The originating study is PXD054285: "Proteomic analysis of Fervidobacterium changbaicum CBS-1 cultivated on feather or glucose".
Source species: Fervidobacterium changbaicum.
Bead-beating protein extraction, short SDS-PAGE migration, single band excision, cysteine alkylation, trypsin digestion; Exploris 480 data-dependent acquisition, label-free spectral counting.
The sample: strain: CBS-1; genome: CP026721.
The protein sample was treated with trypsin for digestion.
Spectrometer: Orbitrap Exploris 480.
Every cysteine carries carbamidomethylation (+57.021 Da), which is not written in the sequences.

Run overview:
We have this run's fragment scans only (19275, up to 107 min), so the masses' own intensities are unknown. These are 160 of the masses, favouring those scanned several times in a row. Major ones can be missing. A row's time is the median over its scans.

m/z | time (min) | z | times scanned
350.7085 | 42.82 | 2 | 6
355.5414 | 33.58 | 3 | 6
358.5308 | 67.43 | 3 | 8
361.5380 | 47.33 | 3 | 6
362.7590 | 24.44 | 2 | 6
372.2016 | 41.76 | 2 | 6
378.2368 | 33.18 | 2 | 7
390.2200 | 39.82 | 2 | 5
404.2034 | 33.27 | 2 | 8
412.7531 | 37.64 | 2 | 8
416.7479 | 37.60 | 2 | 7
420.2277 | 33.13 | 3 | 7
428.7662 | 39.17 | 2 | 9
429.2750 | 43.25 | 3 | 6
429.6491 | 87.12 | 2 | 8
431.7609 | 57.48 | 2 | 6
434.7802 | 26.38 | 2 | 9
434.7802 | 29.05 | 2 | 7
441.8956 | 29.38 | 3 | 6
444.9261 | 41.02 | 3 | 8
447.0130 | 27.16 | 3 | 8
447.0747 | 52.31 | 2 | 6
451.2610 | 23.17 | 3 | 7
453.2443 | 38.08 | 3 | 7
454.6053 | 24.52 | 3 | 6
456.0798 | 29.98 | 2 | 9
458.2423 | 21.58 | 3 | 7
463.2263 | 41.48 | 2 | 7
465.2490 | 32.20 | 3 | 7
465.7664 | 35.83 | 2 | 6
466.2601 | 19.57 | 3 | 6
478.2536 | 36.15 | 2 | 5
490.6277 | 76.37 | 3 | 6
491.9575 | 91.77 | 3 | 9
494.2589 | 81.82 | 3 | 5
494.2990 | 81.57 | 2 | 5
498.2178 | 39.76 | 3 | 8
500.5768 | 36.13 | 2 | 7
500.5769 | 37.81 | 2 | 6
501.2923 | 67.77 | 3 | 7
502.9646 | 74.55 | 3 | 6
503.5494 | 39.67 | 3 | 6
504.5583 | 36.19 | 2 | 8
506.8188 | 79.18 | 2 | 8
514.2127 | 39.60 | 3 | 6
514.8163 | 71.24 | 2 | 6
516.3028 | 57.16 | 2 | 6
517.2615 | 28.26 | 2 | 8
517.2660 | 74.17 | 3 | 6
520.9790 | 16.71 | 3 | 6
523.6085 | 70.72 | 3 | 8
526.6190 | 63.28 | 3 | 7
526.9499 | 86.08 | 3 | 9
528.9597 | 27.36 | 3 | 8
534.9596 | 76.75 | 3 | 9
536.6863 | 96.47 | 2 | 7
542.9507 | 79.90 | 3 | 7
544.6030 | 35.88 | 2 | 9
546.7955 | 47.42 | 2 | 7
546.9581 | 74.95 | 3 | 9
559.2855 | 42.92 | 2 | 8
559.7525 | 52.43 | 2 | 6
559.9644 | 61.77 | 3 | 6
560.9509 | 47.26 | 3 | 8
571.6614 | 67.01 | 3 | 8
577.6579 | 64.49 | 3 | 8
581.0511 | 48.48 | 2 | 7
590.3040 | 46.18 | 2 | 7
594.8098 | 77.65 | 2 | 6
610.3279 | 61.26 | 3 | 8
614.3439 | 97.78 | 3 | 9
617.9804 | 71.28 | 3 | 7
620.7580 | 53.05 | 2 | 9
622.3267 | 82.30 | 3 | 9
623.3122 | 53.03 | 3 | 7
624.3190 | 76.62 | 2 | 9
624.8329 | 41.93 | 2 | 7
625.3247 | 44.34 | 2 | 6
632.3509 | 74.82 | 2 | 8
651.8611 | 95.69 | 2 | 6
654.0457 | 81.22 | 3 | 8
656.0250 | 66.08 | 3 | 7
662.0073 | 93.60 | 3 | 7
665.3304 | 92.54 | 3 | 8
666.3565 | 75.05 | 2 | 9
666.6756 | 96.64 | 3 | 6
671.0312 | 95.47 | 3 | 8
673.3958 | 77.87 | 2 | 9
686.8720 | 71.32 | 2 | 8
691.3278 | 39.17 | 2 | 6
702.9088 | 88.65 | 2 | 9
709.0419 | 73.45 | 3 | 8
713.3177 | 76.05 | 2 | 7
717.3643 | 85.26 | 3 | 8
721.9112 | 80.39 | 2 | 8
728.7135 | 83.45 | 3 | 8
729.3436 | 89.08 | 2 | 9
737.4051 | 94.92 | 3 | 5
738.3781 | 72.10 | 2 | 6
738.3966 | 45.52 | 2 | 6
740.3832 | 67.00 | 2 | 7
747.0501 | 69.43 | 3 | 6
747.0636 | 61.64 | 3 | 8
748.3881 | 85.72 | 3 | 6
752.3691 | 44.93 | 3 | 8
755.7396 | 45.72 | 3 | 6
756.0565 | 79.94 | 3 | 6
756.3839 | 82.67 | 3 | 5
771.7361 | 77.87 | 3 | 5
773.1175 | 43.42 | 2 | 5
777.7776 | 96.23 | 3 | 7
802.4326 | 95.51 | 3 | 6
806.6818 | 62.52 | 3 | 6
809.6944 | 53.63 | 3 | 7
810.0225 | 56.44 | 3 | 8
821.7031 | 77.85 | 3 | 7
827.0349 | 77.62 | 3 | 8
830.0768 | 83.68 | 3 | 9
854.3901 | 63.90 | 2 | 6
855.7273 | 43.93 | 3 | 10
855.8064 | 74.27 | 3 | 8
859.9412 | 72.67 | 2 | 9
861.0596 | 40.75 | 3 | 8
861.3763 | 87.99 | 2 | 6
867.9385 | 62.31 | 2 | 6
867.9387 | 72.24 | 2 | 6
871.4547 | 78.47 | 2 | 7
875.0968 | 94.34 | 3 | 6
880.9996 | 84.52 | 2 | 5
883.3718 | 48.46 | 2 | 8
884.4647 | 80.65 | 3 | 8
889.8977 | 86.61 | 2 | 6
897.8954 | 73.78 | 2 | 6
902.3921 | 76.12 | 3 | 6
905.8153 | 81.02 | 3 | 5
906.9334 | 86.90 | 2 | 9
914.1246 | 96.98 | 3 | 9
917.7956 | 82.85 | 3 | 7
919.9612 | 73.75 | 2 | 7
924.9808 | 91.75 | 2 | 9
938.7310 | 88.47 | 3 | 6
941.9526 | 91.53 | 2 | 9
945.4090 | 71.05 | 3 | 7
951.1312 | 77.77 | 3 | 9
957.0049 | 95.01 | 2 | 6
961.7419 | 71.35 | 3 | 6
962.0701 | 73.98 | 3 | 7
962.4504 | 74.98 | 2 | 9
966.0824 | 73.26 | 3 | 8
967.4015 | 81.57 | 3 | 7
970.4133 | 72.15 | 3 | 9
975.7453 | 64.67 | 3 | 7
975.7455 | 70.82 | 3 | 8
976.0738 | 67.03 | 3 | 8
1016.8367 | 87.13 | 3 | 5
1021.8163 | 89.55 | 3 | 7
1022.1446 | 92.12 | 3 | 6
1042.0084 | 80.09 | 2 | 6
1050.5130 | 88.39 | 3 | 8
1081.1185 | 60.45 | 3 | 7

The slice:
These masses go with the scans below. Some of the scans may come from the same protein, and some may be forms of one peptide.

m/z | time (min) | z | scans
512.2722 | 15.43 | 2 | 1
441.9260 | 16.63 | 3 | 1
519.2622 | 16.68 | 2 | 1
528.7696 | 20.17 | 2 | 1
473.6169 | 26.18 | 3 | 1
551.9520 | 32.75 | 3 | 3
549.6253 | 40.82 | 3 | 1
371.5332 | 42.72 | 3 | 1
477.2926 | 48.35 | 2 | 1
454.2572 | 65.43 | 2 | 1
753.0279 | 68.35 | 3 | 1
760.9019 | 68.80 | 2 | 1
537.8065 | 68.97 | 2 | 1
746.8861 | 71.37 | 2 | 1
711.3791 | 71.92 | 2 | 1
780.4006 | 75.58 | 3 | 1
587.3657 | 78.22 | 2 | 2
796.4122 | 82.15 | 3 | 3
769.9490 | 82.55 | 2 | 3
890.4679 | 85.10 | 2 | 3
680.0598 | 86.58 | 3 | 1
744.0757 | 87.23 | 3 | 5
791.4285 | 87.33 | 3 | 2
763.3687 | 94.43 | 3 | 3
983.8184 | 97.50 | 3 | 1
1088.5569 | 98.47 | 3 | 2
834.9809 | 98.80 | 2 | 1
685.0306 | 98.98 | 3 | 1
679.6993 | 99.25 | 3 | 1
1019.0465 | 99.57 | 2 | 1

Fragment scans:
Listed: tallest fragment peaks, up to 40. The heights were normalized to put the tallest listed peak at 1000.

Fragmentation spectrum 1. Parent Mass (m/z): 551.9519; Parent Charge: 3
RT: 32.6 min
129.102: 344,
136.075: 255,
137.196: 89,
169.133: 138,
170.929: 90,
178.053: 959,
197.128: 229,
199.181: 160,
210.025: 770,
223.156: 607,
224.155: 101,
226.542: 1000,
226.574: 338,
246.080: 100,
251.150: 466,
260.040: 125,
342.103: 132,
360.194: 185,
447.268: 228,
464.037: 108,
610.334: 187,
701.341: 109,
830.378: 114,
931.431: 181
Identified fragments:
129.102  y1-H2O
136.075  immonium Y
223.156  a2
251.150  b2
360.194  int. PVY
447.268  b4
610.334  b5
701.341  y6
830.378  y7
931.431  y8
Proposed peptides:
#1 HIPVYITENM[Oxidation]VGHK, probability 90%
From: Small ribosomal subunit protein uS19 (rpsS, A0ABX5QRP2)

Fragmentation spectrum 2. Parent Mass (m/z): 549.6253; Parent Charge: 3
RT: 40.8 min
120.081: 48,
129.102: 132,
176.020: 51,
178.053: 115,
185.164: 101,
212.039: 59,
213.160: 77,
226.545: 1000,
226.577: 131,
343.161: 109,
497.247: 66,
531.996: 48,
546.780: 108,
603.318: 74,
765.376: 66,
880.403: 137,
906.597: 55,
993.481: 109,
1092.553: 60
Identified fragments:
343.161  b4
497.247  y9 2+
546.780  y10 2+
603.318  y11 2+
765.376  y7
880.403  y8
993.481  y9
1092.553  y10
Proposed peptides:
#1 AGVDVIVIDTAHGHSR, probability 90%

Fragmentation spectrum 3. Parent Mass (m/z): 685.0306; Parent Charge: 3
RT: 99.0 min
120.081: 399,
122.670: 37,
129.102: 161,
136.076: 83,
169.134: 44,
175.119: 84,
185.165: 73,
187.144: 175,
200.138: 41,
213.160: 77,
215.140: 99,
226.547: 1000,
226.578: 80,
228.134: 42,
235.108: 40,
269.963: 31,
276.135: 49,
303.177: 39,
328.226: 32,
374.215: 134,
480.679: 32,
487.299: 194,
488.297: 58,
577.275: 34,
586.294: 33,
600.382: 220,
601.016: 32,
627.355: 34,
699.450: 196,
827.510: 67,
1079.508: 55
Identified fragments:
120.081  immonium F
175.119  y1
185.165  int. VI-CO
187.144  a2
200.138  int. QV-CO
213.160  int. VI
215.140  b2
228.134  int. QV
276.135  int. FQ
303.177  y2
328.226  b3
374.215  y3
487.299  y4
600.382  y5
699.450  y6
827.510  y7
1079.508  b10
Proposed peptides:
#1 TILGFM[Oxidation]GVEDFQVILAQR, probability 99%

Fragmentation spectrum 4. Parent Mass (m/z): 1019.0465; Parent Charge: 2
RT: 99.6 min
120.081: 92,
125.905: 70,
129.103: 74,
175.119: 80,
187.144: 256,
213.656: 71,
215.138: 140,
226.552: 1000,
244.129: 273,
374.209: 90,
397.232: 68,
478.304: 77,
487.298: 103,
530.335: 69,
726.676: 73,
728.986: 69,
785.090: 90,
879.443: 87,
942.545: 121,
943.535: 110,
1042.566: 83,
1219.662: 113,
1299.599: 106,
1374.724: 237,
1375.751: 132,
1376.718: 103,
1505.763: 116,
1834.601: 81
Relative to scan 3, this peptide measures about 15.99 Da lighter. Shared peaks include scan 3's b2, y1, y3 and y4.
Identified fragments:
120.081  immonium F
175.119  y1
187.144  a2
215.138  b2
374.209  y3
487.298  y4
1374.724  y12
1505.763  y13
Proposed peptides:
#1 TILGFMGVEDFQVILAQR, probability 90%

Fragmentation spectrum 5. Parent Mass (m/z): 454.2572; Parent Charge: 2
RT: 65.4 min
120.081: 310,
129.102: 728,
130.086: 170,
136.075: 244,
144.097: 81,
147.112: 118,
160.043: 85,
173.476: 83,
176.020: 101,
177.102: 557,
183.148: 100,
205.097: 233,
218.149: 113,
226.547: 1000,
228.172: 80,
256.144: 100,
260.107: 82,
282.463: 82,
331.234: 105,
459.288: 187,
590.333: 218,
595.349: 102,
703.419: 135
Identified fragments:
120.081  immonium F
129.102  y1-H2O
130.086  y1-NH3
147.112  y1
177.102  a2
205.097  b2
218.149  y2
260.107  int. MGA
331.234  y3
459.288  y5
590.333  y6
703.419  y7
Proposed peptides:
#1 GFLMGALAK, probability 99%
From: pullulanase (pulA, A0ABX5QSC7)

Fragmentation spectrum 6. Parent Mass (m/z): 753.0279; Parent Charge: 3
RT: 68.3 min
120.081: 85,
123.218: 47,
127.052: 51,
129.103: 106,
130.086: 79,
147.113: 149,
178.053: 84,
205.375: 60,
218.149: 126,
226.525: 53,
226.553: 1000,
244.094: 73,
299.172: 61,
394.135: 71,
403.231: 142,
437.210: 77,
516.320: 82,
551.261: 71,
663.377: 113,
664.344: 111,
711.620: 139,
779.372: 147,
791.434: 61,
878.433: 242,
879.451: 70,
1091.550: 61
Identified fragments: -
Proposed peptides: no reliable match

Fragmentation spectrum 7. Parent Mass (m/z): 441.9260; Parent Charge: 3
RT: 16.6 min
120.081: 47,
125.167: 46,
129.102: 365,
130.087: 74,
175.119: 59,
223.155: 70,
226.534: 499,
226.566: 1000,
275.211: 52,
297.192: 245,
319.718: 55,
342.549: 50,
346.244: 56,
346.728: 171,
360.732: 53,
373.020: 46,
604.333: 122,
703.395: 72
Identified fragments:
129.102  y1-H2O
130.087  y1-NH3
223.155  a2
275.211  y2
346.244  y3
604.333  y5
703.395  y6
Proposed peptides:
#1 HIKEIVEEAKK, probability 90%

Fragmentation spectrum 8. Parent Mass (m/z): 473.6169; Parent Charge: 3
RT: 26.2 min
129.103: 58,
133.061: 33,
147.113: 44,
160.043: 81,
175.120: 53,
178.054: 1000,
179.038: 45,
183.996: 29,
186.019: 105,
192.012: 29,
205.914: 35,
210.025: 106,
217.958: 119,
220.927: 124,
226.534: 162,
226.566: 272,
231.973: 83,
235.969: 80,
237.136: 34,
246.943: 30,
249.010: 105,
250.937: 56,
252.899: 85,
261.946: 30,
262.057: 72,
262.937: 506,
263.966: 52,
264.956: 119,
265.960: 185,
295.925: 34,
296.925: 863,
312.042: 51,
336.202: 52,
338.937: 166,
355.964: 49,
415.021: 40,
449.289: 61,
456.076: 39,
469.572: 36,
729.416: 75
Identified fragments:
129.103  y1-H2O
147.113  y1
237.136  b2
336.202  b3
449.289  b4
729.416  y6
Proposed peptides:
#1 HVVILQPEEVKK, probability 90%

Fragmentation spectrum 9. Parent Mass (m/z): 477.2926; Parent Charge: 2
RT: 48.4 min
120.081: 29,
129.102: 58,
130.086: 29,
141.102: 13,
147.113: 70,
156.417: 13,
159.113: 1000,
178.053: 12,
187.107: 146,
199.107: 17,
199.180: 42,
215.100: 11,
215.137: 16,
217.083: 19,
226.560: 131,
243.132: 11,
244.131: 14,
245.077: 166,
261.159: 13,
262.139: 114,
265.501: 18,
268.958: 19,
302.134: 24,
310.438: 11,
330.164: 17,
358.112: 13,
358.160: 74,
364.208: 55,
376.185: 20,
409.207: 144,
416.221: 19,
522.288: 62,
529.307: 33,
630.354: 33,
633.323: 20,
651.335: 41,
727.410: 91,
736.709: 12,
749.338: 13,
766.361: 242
Identified fragments: -
Proposed peptides: no confident match
Seems to contain ions of: SVDEIFDK [z=2] - y1 147.113, b2 187.107, y2 262.139, b3 302.134, y3 409.207, y4 522.288, y5 651.335, y6 766.361

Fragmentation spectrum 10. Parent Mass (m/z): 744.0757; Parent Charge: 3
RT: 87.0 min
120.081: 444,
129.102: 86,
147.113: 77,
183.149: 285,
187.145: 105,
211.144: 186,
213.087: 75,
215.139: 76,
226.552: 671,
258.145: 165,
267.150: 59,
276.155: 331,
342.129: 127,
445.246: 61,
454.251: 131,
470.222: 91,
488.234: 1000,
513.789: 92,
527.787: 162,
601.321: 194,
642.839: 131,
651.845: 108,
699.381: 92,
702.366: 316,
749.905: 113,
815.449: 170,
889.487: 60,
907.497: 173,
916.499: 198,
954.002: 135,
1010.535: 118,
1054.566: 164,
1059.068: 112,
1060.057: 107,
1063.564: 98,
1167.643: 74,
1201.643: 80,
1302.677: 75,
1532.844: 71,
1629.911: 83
Identified fragments:
120.081  immonium F
129.102  y1-H2O
147.113  y1
183.149  a2
187.145  int. TI-CO
211.144  b2
213.087  int. PD
215.139  int. TI
258.145  y2-H2O
276.155  y2
342.129  int. PDE
445.246  int. PTVF
470.222  y4-H2O
488.234  y4
601.321  y5
699.381  b12-H2O 2+
702.366  y6
815.449  y7
889.487  y15 2+
916.499  y8
954.002  y16 2+
1010.535  y17 2+
1059.068  y18 2+
1063.564  y9
1167.643  b10
1629.911  b14
Proposed peptides:
#1 IPLENRPTVFFTITIPDEK, probability 99%

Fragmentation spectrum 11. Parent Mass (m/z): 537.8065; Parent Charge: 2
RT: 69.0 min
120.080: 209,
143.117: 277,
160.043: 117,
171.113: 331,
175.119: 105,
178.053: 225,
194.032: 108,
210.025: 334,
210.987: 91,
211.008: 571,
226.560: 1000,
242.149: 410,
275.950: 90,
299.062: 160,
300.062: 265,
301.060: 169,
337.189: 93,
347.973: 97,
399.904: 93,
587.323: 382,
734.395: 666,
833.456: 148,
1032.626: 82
Identified fragments:
120.080  immonium F
143.117  a2
171.113  b2
175.119  y1
242.149  b3
587.323  y6
734.395  y7
833.456  y8
Proposed peptides:
#1 GLAVFGLGNAR, probability 99%

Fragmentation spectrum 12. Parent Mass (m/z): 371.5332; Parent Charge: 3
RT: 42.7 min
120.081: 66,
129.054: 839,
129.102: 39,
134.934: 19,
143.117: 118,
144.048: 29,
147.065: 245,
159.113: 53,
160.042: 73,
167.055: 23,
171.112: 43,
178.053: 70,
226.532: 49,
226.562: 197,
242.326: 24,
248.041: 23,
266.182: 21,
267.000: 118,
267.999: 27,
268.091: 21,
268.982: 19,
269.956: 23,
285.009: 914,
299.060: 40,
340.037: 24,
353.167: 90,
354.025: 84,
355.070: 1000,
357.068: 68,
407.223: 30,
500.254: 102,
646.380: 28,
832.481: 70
Identified fragments:
120.081  immonium F
143.117  a2
171.112  b2
407.223  y6 2+
500.254  y8 2+
Proposed peptides:
#1 LGEFSFTRR, probability 90%
From: Small ribosomal subunit protein uS19 (rpsS, A0ABX5QRP2)

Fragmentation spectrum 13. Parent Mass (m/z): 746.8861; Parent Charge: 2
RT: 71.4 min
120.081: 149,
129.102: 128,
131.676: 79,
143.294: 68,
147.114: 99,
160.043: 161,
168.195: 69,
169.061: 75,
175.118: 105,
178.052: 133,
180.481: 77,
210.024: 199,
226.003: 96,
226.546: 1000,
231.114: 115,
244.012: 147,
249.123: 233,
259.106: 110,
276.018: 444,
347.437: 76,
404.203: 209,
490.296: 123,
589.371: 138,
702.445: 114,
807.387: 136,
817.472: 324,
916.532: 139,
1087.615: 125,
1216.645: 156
Identified fragments:
120.081  immonium F
175.118  y1
249.123  a2
259.106  b2-H2O
490.296  y4
589.371  y5
702.445  y6
817.472  y7
916.532  y8
1087.615  y10
1216.645  y11
Proposed peptides:
#1 EFEGNVDIVLTTR, probability 99%

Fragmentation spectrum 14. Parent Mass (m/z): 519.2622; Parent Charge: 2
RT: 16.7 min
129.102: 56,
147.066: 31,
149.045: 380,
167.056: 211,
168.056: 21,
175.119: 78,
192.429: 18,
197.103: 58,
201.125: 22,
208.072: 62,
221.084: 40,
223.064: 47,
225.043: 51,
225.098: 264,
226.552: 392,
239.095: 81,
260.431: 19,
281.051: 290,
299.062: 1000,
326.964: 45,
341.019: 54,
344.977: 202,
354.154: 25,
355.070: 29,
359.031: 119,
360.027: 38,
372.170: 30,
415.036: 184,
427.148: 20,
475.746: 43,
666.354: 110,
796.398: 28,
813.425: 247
Identified fragments:
175.119  y1
197.103  a2
225.098  b2
354.154  b3-H2O
372.170  b3
475.746  y7 2+
666.354  y5
796.398  y6-NH3
813.425  y6
Proposed peptides:
#1 SHFSEFKR, probability 80%
#2 something unlisted, probability 20%

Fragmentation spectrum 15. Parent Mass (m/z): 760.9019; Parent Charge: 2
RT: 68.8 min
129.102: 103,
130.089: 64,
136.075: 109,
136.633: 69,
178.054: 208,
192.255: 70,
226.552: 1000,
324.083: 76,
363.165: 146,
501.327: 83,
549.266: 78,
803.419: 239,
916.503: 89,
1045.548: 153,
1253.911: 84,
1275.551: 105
Identified fragments:
129.102  y1-H2O
136.075  immonium Y
363.165  b3
803.419  y8
916.503  y9
1045.548  y10
Proposed peptides:
#1 YAQIEIGLDGNLSK, probability 90%

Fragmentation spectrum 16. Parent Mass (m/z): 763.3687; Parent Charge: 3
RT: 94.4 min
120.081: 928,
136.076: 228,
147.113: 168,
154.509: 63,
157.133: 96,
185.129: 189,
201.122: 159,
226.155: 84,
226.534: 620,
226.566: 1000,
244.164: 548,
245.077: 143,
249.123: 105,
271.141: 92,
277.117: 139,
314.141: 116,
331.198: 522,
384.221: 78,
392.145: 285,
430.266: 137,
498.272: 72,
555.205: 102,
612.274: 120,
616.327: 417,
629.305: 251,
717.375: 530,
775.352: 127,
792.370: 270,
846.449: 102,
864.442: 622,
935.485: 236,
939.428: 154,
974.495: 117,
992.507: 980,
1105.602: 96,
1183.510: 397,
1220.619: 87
Identified fragments:
120.081  immonium F
136.076  immonium Y
147.113  y1
157.133  a2
185.129  b2
226.155  y2-H2O
244.164  y2
245.077  int. ED
249.123  int. FT
271.141  int. AAQ
277.117  int. FE
331.198  y3
384.221  b4
392.145  int. FED
430.266  y4
498.272  b5
555.205  int. YFED
612.274  b6-NH3
616.327  y6
629.305  b6
717.375  y7
775.352  b7-NH3
792.370  b7
846.449  y8-H2O
864.442  y8
935.485  y9
939.428  b8
974.495  y10-H2O
992.507  y10
1105.602  y11
1183.510  b10
1220.619  y12
Proposed peptides:
#1 LAAQNMYFEDIGAFTGEVSPK, probability 99%

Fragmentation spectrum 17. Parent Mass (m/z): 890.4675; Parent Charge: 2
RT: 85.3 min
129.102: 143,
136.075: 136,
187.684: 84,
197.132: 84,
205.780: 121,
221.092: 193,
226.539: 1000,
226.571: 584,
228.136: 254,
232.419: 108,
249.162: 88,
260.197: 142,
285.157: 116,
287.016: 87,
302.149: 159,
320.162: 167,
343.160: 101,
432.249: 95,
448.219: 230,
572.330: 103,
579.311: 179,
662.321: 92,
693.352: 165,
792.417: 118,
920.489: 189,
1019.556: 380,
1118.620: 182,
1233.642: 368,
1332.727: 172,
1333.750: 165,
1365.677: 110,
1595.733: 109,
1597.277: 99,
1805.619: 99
Identified fragments:
129.102  y1-H2O
136.075  immonium Y
221.092  b2
228.136  int. VQ
260.197  y2
285.157  int. GVQ
302.149  b3-H2O
320.162  b3
343.160  int. QVD
432.249  y4
448.219  b4
579.311  y5
662.321  b6
693.352  y6
792.417  y7
920.489  y8
1019.556  y9
1118.620  y10
1233.642  y11
1332.727  y12
Proposed peptides:
#1 YGVQVDVVQVNFGDIK, probability 99%

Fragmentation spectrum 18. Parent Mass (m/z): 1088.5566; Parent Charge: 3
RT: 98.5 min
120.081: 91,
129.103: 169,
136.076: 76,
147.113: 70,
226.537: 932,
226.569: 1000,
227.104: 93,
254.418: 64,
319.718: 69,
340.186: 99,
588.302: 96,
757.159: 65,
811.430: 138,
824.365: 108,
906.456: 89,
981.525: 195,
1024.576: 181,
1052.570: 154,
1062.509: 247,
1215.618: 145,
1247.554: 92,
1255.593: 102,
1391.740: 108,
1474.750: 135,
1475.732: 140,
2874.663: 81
Identified fragments:
129.103  y1-H2O
136.076  immonium Y
147.113  y1
588.302  b10 2+
811.430  y7
981.525  y9
1052.570  y10
1062.509  b9
1215.618  y11
1474.750  y14
Proposed peptides:
#1 GIIKYNDEEIVSSDIIGTTYAGIYDATLTK, probability 90%

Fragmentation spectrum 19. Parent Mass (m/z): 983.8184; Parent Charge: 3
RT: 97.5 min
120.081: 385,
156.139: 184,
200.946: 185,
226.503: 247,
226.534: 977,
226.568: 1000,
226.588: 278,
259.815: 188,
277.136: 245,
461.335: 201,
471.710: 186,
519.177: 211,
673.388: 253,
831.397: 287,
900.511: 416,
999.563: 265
Identified fragments:
120.081  immonium F
519.177  b4
673.388  y7
831.397  b7
900.511  y9
999.563  y10
Proposed peptides:
#1 MEEELKALEESFQQEEVQVEVGGALK, probability 60%
#2 something unlisted, probability 40%

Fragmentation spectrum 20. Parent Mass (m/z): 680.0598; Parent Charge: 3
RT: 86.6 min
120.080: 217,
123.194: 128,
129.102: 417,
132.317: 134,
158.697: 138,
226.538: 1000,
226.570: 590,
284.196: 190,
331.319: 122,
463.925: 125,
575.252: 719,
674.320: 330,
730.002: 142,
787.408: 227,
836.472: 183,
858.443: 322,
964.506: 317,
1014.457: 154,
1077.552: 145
Identified fragments:
284.196  int. ALV
575.252  y6
674.320  y7
787.408  y8
858.443  y9
Proposed peptides:
#1 VIKELGGVSIAIALVGGDNGR, probability 60%
#2 something unlisted, probability 40%

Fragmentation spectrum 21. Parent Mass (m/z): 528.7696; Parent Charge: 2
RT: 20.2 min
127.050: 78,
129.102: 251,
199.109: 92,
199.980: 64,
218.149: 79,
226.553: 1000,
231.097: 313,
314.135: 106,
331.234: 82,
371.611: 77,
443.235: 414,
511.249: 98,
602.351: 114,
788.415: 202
Identified fragments:
129.102  y1-H2O
218.149  y2
331.234  y3
443.235  y9 2+
602.351  y6
788.415  y8
Proposed peptides:
#1 GNPGEAEAIAK, probability 99%

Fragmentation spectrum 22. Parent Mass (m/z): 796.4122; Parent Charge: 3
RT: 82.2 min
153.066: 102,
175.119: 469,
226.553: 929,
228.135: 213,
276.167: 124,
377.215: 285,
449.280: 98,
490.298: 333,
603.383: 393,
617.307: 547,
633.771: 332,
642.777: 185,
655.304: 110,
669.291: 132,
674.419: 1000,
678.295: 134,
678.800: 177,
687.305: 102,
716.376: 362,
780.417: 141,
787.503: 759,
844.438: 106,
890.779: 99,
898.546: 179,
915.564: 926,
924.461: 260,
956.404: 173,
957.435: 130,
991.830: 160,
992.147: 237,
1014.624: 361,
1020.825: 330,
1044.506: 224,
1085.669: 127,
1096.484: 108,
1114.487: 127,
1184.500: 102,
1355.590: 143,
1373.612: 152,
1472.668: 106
Identified fragments:
175.119  y1
228.135  int. VQ
276.167  y2
377.215  y3
449.280  y8-H2O 2+
490.298  y4
603.383  y5
642.777  b12-H2O 2+
674.419  y6
678.295  b13-H2O 2+
678.800  b13-H2O 2+ iso1
687.305  b13 2+
787.503  y7
915.564  y8
956.404  b8
1014.624  y9
1085.669  y10
1114.487  b10
1355.590  b13-H2O
1373.612  b13
1472.668  b14
Proposed peptides:
#1 EFQIHDADTGSTAVQIALLTTR, probability 99%

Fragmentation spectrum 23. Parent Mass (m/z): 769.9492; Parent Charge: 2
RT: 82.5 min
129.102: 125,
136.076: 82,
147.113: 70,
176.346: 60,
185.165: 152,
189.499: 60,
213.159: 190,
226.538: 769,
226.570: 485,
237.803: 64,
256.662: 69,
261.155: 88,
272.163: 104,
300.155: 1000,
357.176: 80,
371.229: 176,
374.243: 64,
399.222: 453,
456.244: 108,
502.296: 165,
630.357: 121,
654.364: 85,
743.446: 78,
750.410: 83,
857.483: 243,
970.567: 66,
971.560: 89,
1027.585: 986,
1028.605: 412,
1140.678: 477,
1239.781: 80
Identified fragments:
129.102  y1-H2O
147.113  y1
185.165  int. IV-CO
213.159  int. IV
261.155  y2
272.163  a3
300.155  b3
371.229  a4
374.243  y3
399.222  b4
502.296  y4
630.357  y5
743.446  y6
857.483  y7
970.567  y8
1027.585  y9
1140.678  y10
Proposed peptides:
#1 ADIVIGLNLQQLNK, probability 99%

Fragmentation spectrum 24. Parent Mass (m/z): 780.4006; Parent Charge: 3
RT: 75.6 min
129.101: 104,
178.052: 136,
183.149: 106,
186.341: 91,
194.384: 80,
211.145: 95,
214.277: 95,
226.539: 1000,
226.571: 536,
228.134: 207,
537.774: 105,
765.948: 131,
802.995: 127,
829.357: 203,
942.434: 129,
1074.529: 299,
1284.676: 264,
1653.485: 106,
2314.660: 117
Identified fragments:
129.101  y1-H2O
228.134  b2
537.774  y9 2+
829.357  b7
942.434  b8
1074.529  y9
1284.676  y11
Proposed peptides:
#1 VQEDEIDILPLPEETEDKVK, probability 90%

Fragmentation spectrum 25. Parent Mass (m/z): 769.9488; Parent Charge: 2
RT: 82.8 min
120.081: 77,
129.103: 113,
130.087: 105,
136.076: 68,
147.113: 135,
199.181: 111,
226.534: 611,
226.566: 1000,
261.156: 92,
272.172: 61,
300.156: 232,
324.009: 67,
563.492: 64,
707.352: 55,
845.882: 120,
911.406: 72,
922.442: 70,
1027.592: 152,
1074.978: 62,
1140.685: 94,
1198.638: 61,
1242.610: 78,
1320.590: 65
The same precursor as scan 23 and at about the same time. Shared peaks include scan 23's b3, y1, y2, y9 and y10.
Identified fragments:
129.103  y1-H2O
130.087  y1-NH3
147.113  y1
261.156  y2
300.156  b3
1027.592  y9
1140.685  y10
Proposed peptides:
#1 ADIVIGLNLQQLNK, probability 90%

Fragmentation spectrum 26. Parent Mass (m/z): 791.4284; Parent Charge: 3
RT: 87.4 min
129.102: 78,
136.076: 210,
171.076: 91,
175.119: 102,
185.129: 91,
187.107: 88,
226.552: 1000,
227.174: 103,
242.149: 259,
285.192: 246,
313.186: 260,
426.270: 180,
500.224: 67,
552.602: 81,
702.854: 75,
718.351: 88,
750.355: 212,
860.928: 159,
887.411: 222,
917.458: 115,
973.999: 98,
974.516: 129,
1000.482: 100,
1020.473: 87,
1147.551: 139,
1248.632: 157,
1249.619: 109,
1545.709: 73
Identified fragments:
175.119  y1
185.129  b2
227.174  int. IL
242.149  b3
285.192  a4
313.186  b4
426.270  b5
702.854  y13 2+
750.355  y7
860.928  y16 2+
887.411  y8
917.458  y17 2+
973.999  y18 2+
1000.482  y9
1147.551  y10
1248.632  y11
Proposed peptides:
#1 LAGAILLTSQGVTFLHGGQDFAR, probability 99%
From: pullulanase (pulA, A0ABX5QSC7)

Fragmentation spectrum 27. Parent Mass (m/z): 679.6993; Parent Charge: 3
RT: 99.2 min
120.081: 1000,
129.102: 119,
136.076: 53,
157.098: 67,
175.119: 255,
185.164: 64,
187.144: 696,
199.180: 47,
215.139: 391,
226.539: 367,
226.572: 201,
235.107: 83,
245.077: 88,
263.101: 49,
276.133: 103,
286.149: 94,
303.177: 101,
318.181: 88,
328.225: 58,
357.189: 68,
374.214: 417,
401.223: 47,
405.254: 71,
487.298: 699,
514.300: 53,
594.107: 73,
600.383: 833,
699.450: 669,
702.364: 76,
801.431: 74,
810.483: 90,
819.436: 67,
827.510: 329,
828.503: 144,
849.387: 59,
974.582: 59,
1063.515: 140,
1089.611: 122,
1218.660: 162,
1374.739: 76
Same neutral mass as scan 4, at another charge and at about the same time. Shared peaks include that scan's b2, y1, y3, y4 and y12.
Identified fragments:
120.081  immonium F
129.102  int. GV-CO
157.098  int. GV
175.119  y1
187.144  a2
215.139  b2
235.107  int. DF-CO
245.077  int. ED
263.101  int. DF
276.133  int. FQ
286.149  y2-NH3
303.177  y2
318.181  int. LGF
328.225  b3
357.189  y3-NH3
374.214  y3
487.298  y4
514.300  b5-H2O
600.383  y5
699.450  y6
702.364  b7-H2O
801.431  b8-H2O
810.483  y7-NH3
819.436  b8
827.510  y7
974.582  y8
1063.515  b10
1089.611  y9
1218.660  y10
1374.739  y12
Proposed peptides:
#1 TILGFMGVEDFQVILAQR, probability 99%

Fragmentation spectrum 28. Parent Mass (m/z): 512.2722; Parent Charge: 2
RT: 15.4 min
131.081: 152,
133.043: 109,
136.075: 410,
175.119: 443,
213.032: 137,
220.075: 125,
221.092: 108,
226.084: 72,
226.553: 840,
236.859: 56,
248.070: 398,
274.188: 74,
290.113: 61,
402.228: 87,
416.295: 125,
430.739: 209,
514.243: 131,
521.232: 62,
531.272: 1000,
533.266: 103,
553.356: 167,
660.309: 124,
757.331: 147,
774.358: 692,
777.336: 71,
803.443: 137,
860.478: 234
Identified fragments:
136.075  immonium Y
175.119  y1
221.092  b2
290.113  b3-H2O
402.228  y6 2+
416.295  y3
430.739  y7 2+
553.356  y4
803.443  y6
860.478  y7
Proposed peptides:
#1 YGSYHLKR, probability 99%

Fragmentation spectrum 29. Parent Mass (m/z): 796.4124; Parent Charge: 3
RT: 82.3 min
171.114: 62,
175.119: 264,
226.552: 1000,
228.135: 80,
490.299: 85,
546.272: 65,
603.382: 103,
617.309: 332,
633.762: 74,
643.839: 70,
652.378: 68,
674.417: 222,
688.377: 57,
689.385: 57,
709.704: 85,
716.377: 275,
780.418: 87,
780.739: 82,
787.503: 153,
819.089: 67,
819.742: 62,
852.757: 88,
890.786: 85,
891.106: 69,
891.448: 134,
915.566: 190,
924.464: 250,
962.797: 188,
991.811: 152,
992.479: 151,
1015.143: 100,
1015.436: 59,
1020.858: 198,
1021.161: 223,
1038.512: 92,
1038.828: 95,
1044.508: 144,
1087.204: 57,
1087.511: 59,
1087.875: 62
Same precursor as scan 22 and at about the same time. The peaks in common include that scan's y1, y4, y5, y6, y7 and y8.
Identified fragments:
175.119  y1
490.299  y4
603.382  y5
674.417  y6
787.503  y7
915.566  y8
Proposed peptides:
#1 EFQIHDADTGSTAVQIALLTTR, probability 90%

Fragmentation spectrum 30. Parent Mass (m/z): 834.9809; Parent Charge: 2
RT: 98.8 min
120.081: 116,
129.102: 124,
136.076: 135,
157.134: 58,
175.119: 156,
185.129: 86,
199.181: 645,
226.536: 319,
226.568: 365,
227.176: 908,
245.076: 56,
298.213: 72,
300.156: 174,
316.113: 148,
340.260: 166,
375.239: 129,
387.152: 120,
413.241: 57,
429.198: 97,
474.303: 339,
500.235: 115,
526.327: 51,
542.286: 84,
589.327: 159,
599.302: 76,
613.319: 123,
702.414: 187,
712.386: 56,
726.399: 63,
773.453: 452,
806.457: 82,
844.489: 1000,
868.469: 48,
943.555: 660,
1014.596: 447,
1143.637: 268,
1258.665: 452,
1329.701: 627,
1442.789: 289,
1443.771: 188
Identified fragments:
157.134  int. IA-CO
175.119  y1
185.129  int. IA
199.181  a2
227.176  b2
245.076  int. DE
298.213  int. IIA
300.156  int. IAD
316.113  int. ADE
340.260  b3
375.239  y3
387.152  int. ADEA
413.241  int. IIAD
429.198  int. IADE
474.303  y4
526.327  b5
589.327  y5
702.414  y6
726.399  b7
773.453  y7
844.489  y8
943.555  y9
1014.596  y10
1143.637  y11
1258.665  y12
1329.701  y13
1442.789  y14
Proposed peptides:
#1 LIIADEAVAALDVSIR, probability 99%
From: Peptide ABC transporter ATP-binding protein (CBS1_10015, A0ABX5QU85)

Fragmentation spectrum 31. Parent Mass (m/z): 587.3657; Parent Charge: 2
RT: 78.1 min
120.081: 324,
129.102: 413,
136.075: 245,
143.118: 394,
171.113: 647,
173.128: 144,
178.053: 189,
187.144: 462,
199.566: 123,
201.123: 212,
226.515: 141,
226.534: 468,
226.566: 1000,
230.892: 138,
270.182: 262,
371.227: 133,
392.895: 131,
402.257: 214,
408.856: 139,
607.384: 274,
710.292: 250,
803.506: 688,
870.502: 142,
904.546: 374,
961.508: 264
Identified fragments:
120.081  immonium F
129.102  y1-H2O
143.118  a2
171.113  b2
173.128  int. VT-CO
201.123  int. VT
270.182  b3
371.227  b4
402.257  y7 2+
607.384  y5
803.506  y7
904.546  y8
Proposed peptides:
#1 VAVTPVTLFVK, probability 90%

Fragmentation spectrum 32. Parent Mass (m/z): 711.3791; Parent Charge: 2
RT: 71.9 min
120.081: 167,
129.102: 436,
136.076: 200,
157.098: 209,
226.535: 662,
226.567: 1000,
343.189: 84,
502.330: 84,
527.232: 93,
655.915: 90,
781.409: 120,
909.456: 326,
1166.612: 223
Identified fragments:
129.102  a2
136.076  immonium Y
157.098  b2
502.330  y4
909.456  y7
1166.612  y10
Proposed peptides:
#1 GVVGSIEYDEIIK, probability 90%
From: pullulanase (pulA, A0ABX5QSC7)

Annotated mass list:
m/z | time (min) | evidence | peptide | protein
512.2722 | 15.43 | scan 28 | YGSYHLKR | -
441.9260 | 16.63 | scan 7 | HIKEIVEEAKK | -
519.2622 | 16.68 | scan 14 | SHFSEFKR (uncertain) | -
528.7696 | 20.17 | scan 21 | GNPGEAEAIAK | -
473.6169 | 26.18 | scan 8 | HVVILQPEEVKK | -
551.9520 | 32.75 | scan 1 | HIPVYITENM[Oxidation]VGHK | rpsS
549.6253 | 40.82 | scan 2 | AGVDVIVIDTAHGHSR | -
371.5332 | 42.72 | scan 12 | LGEFSFTRR | rpsS
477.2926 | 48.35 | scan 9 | not assigned | -
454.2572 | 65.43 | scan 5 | GFLMGALAK | pulA
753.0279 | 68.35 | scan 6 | not assigned | -
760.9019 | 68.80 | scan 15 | YAQIEIGLDGNLSK | -
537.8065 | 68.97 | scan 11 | GLAVFGLGNAR | -
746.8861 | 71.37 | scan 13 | EFEGNVDIVLTTR | -
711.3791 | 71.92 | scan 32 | GVVGSIEYDEIIK | pulA
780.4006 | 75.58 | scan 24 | VQEDEIDILPLPEETEDKVK | -
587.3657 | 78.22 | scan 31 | VAVTPVTLFVK | -
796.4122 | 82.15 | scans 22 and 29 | EFQIHDADTGSTAVQIALLTTR | -
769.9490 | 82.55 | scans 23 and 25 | ADIVIGLNLQQLNK | -
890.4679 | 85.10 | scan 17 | YGVQVDVVQVNFGDIK | -
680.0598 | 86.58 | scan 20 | VIKELGGVSIAIALVGGDNGR (uncertain) | -
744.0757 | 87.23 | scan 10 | IPLENRPTVFFTITIPDEK | -
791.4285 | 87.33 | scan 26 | LAGAILLTSQGVTFLHGGQDFAR | pulA
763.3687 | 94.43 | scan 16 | LAAQNMYFEDIGAFTGEVSPK | -
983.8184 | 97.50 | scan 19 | MEEELKALEESFQQEEVQVEVGGALK (uncertain) | -
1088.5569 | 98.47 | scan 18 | GIIKYNDEEIVSSDIIGTTYAGIYDATLTK | -
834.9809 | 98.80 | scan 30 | LIIADEAVAALDVSIR | Peptide ABC transporter ATP-binding protein (A0ABX5QU85)
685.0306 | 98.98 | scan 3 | TILGFM[Oxidation]GVEDFQVILAQR | -
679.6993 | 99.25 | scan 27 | TILGFMGVEDFQVILAQR | -
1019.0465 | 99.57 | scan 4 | TILGFMGVEDFQVILAQR | -

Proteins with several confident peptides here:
- Scans 1 and 12: 2 peptides of Small ribosomal subunit protein uS19 (rpsS, A0ABX5QRP2). These scans cover residues 57-79 of its 95 residues.
- Scans 5, 26 and 32: 3 peptides of pullulanase (pulA, A0ABX5QSC7). These scans cover residues 615-623, 630-642 and 690-712 of its 849 residues.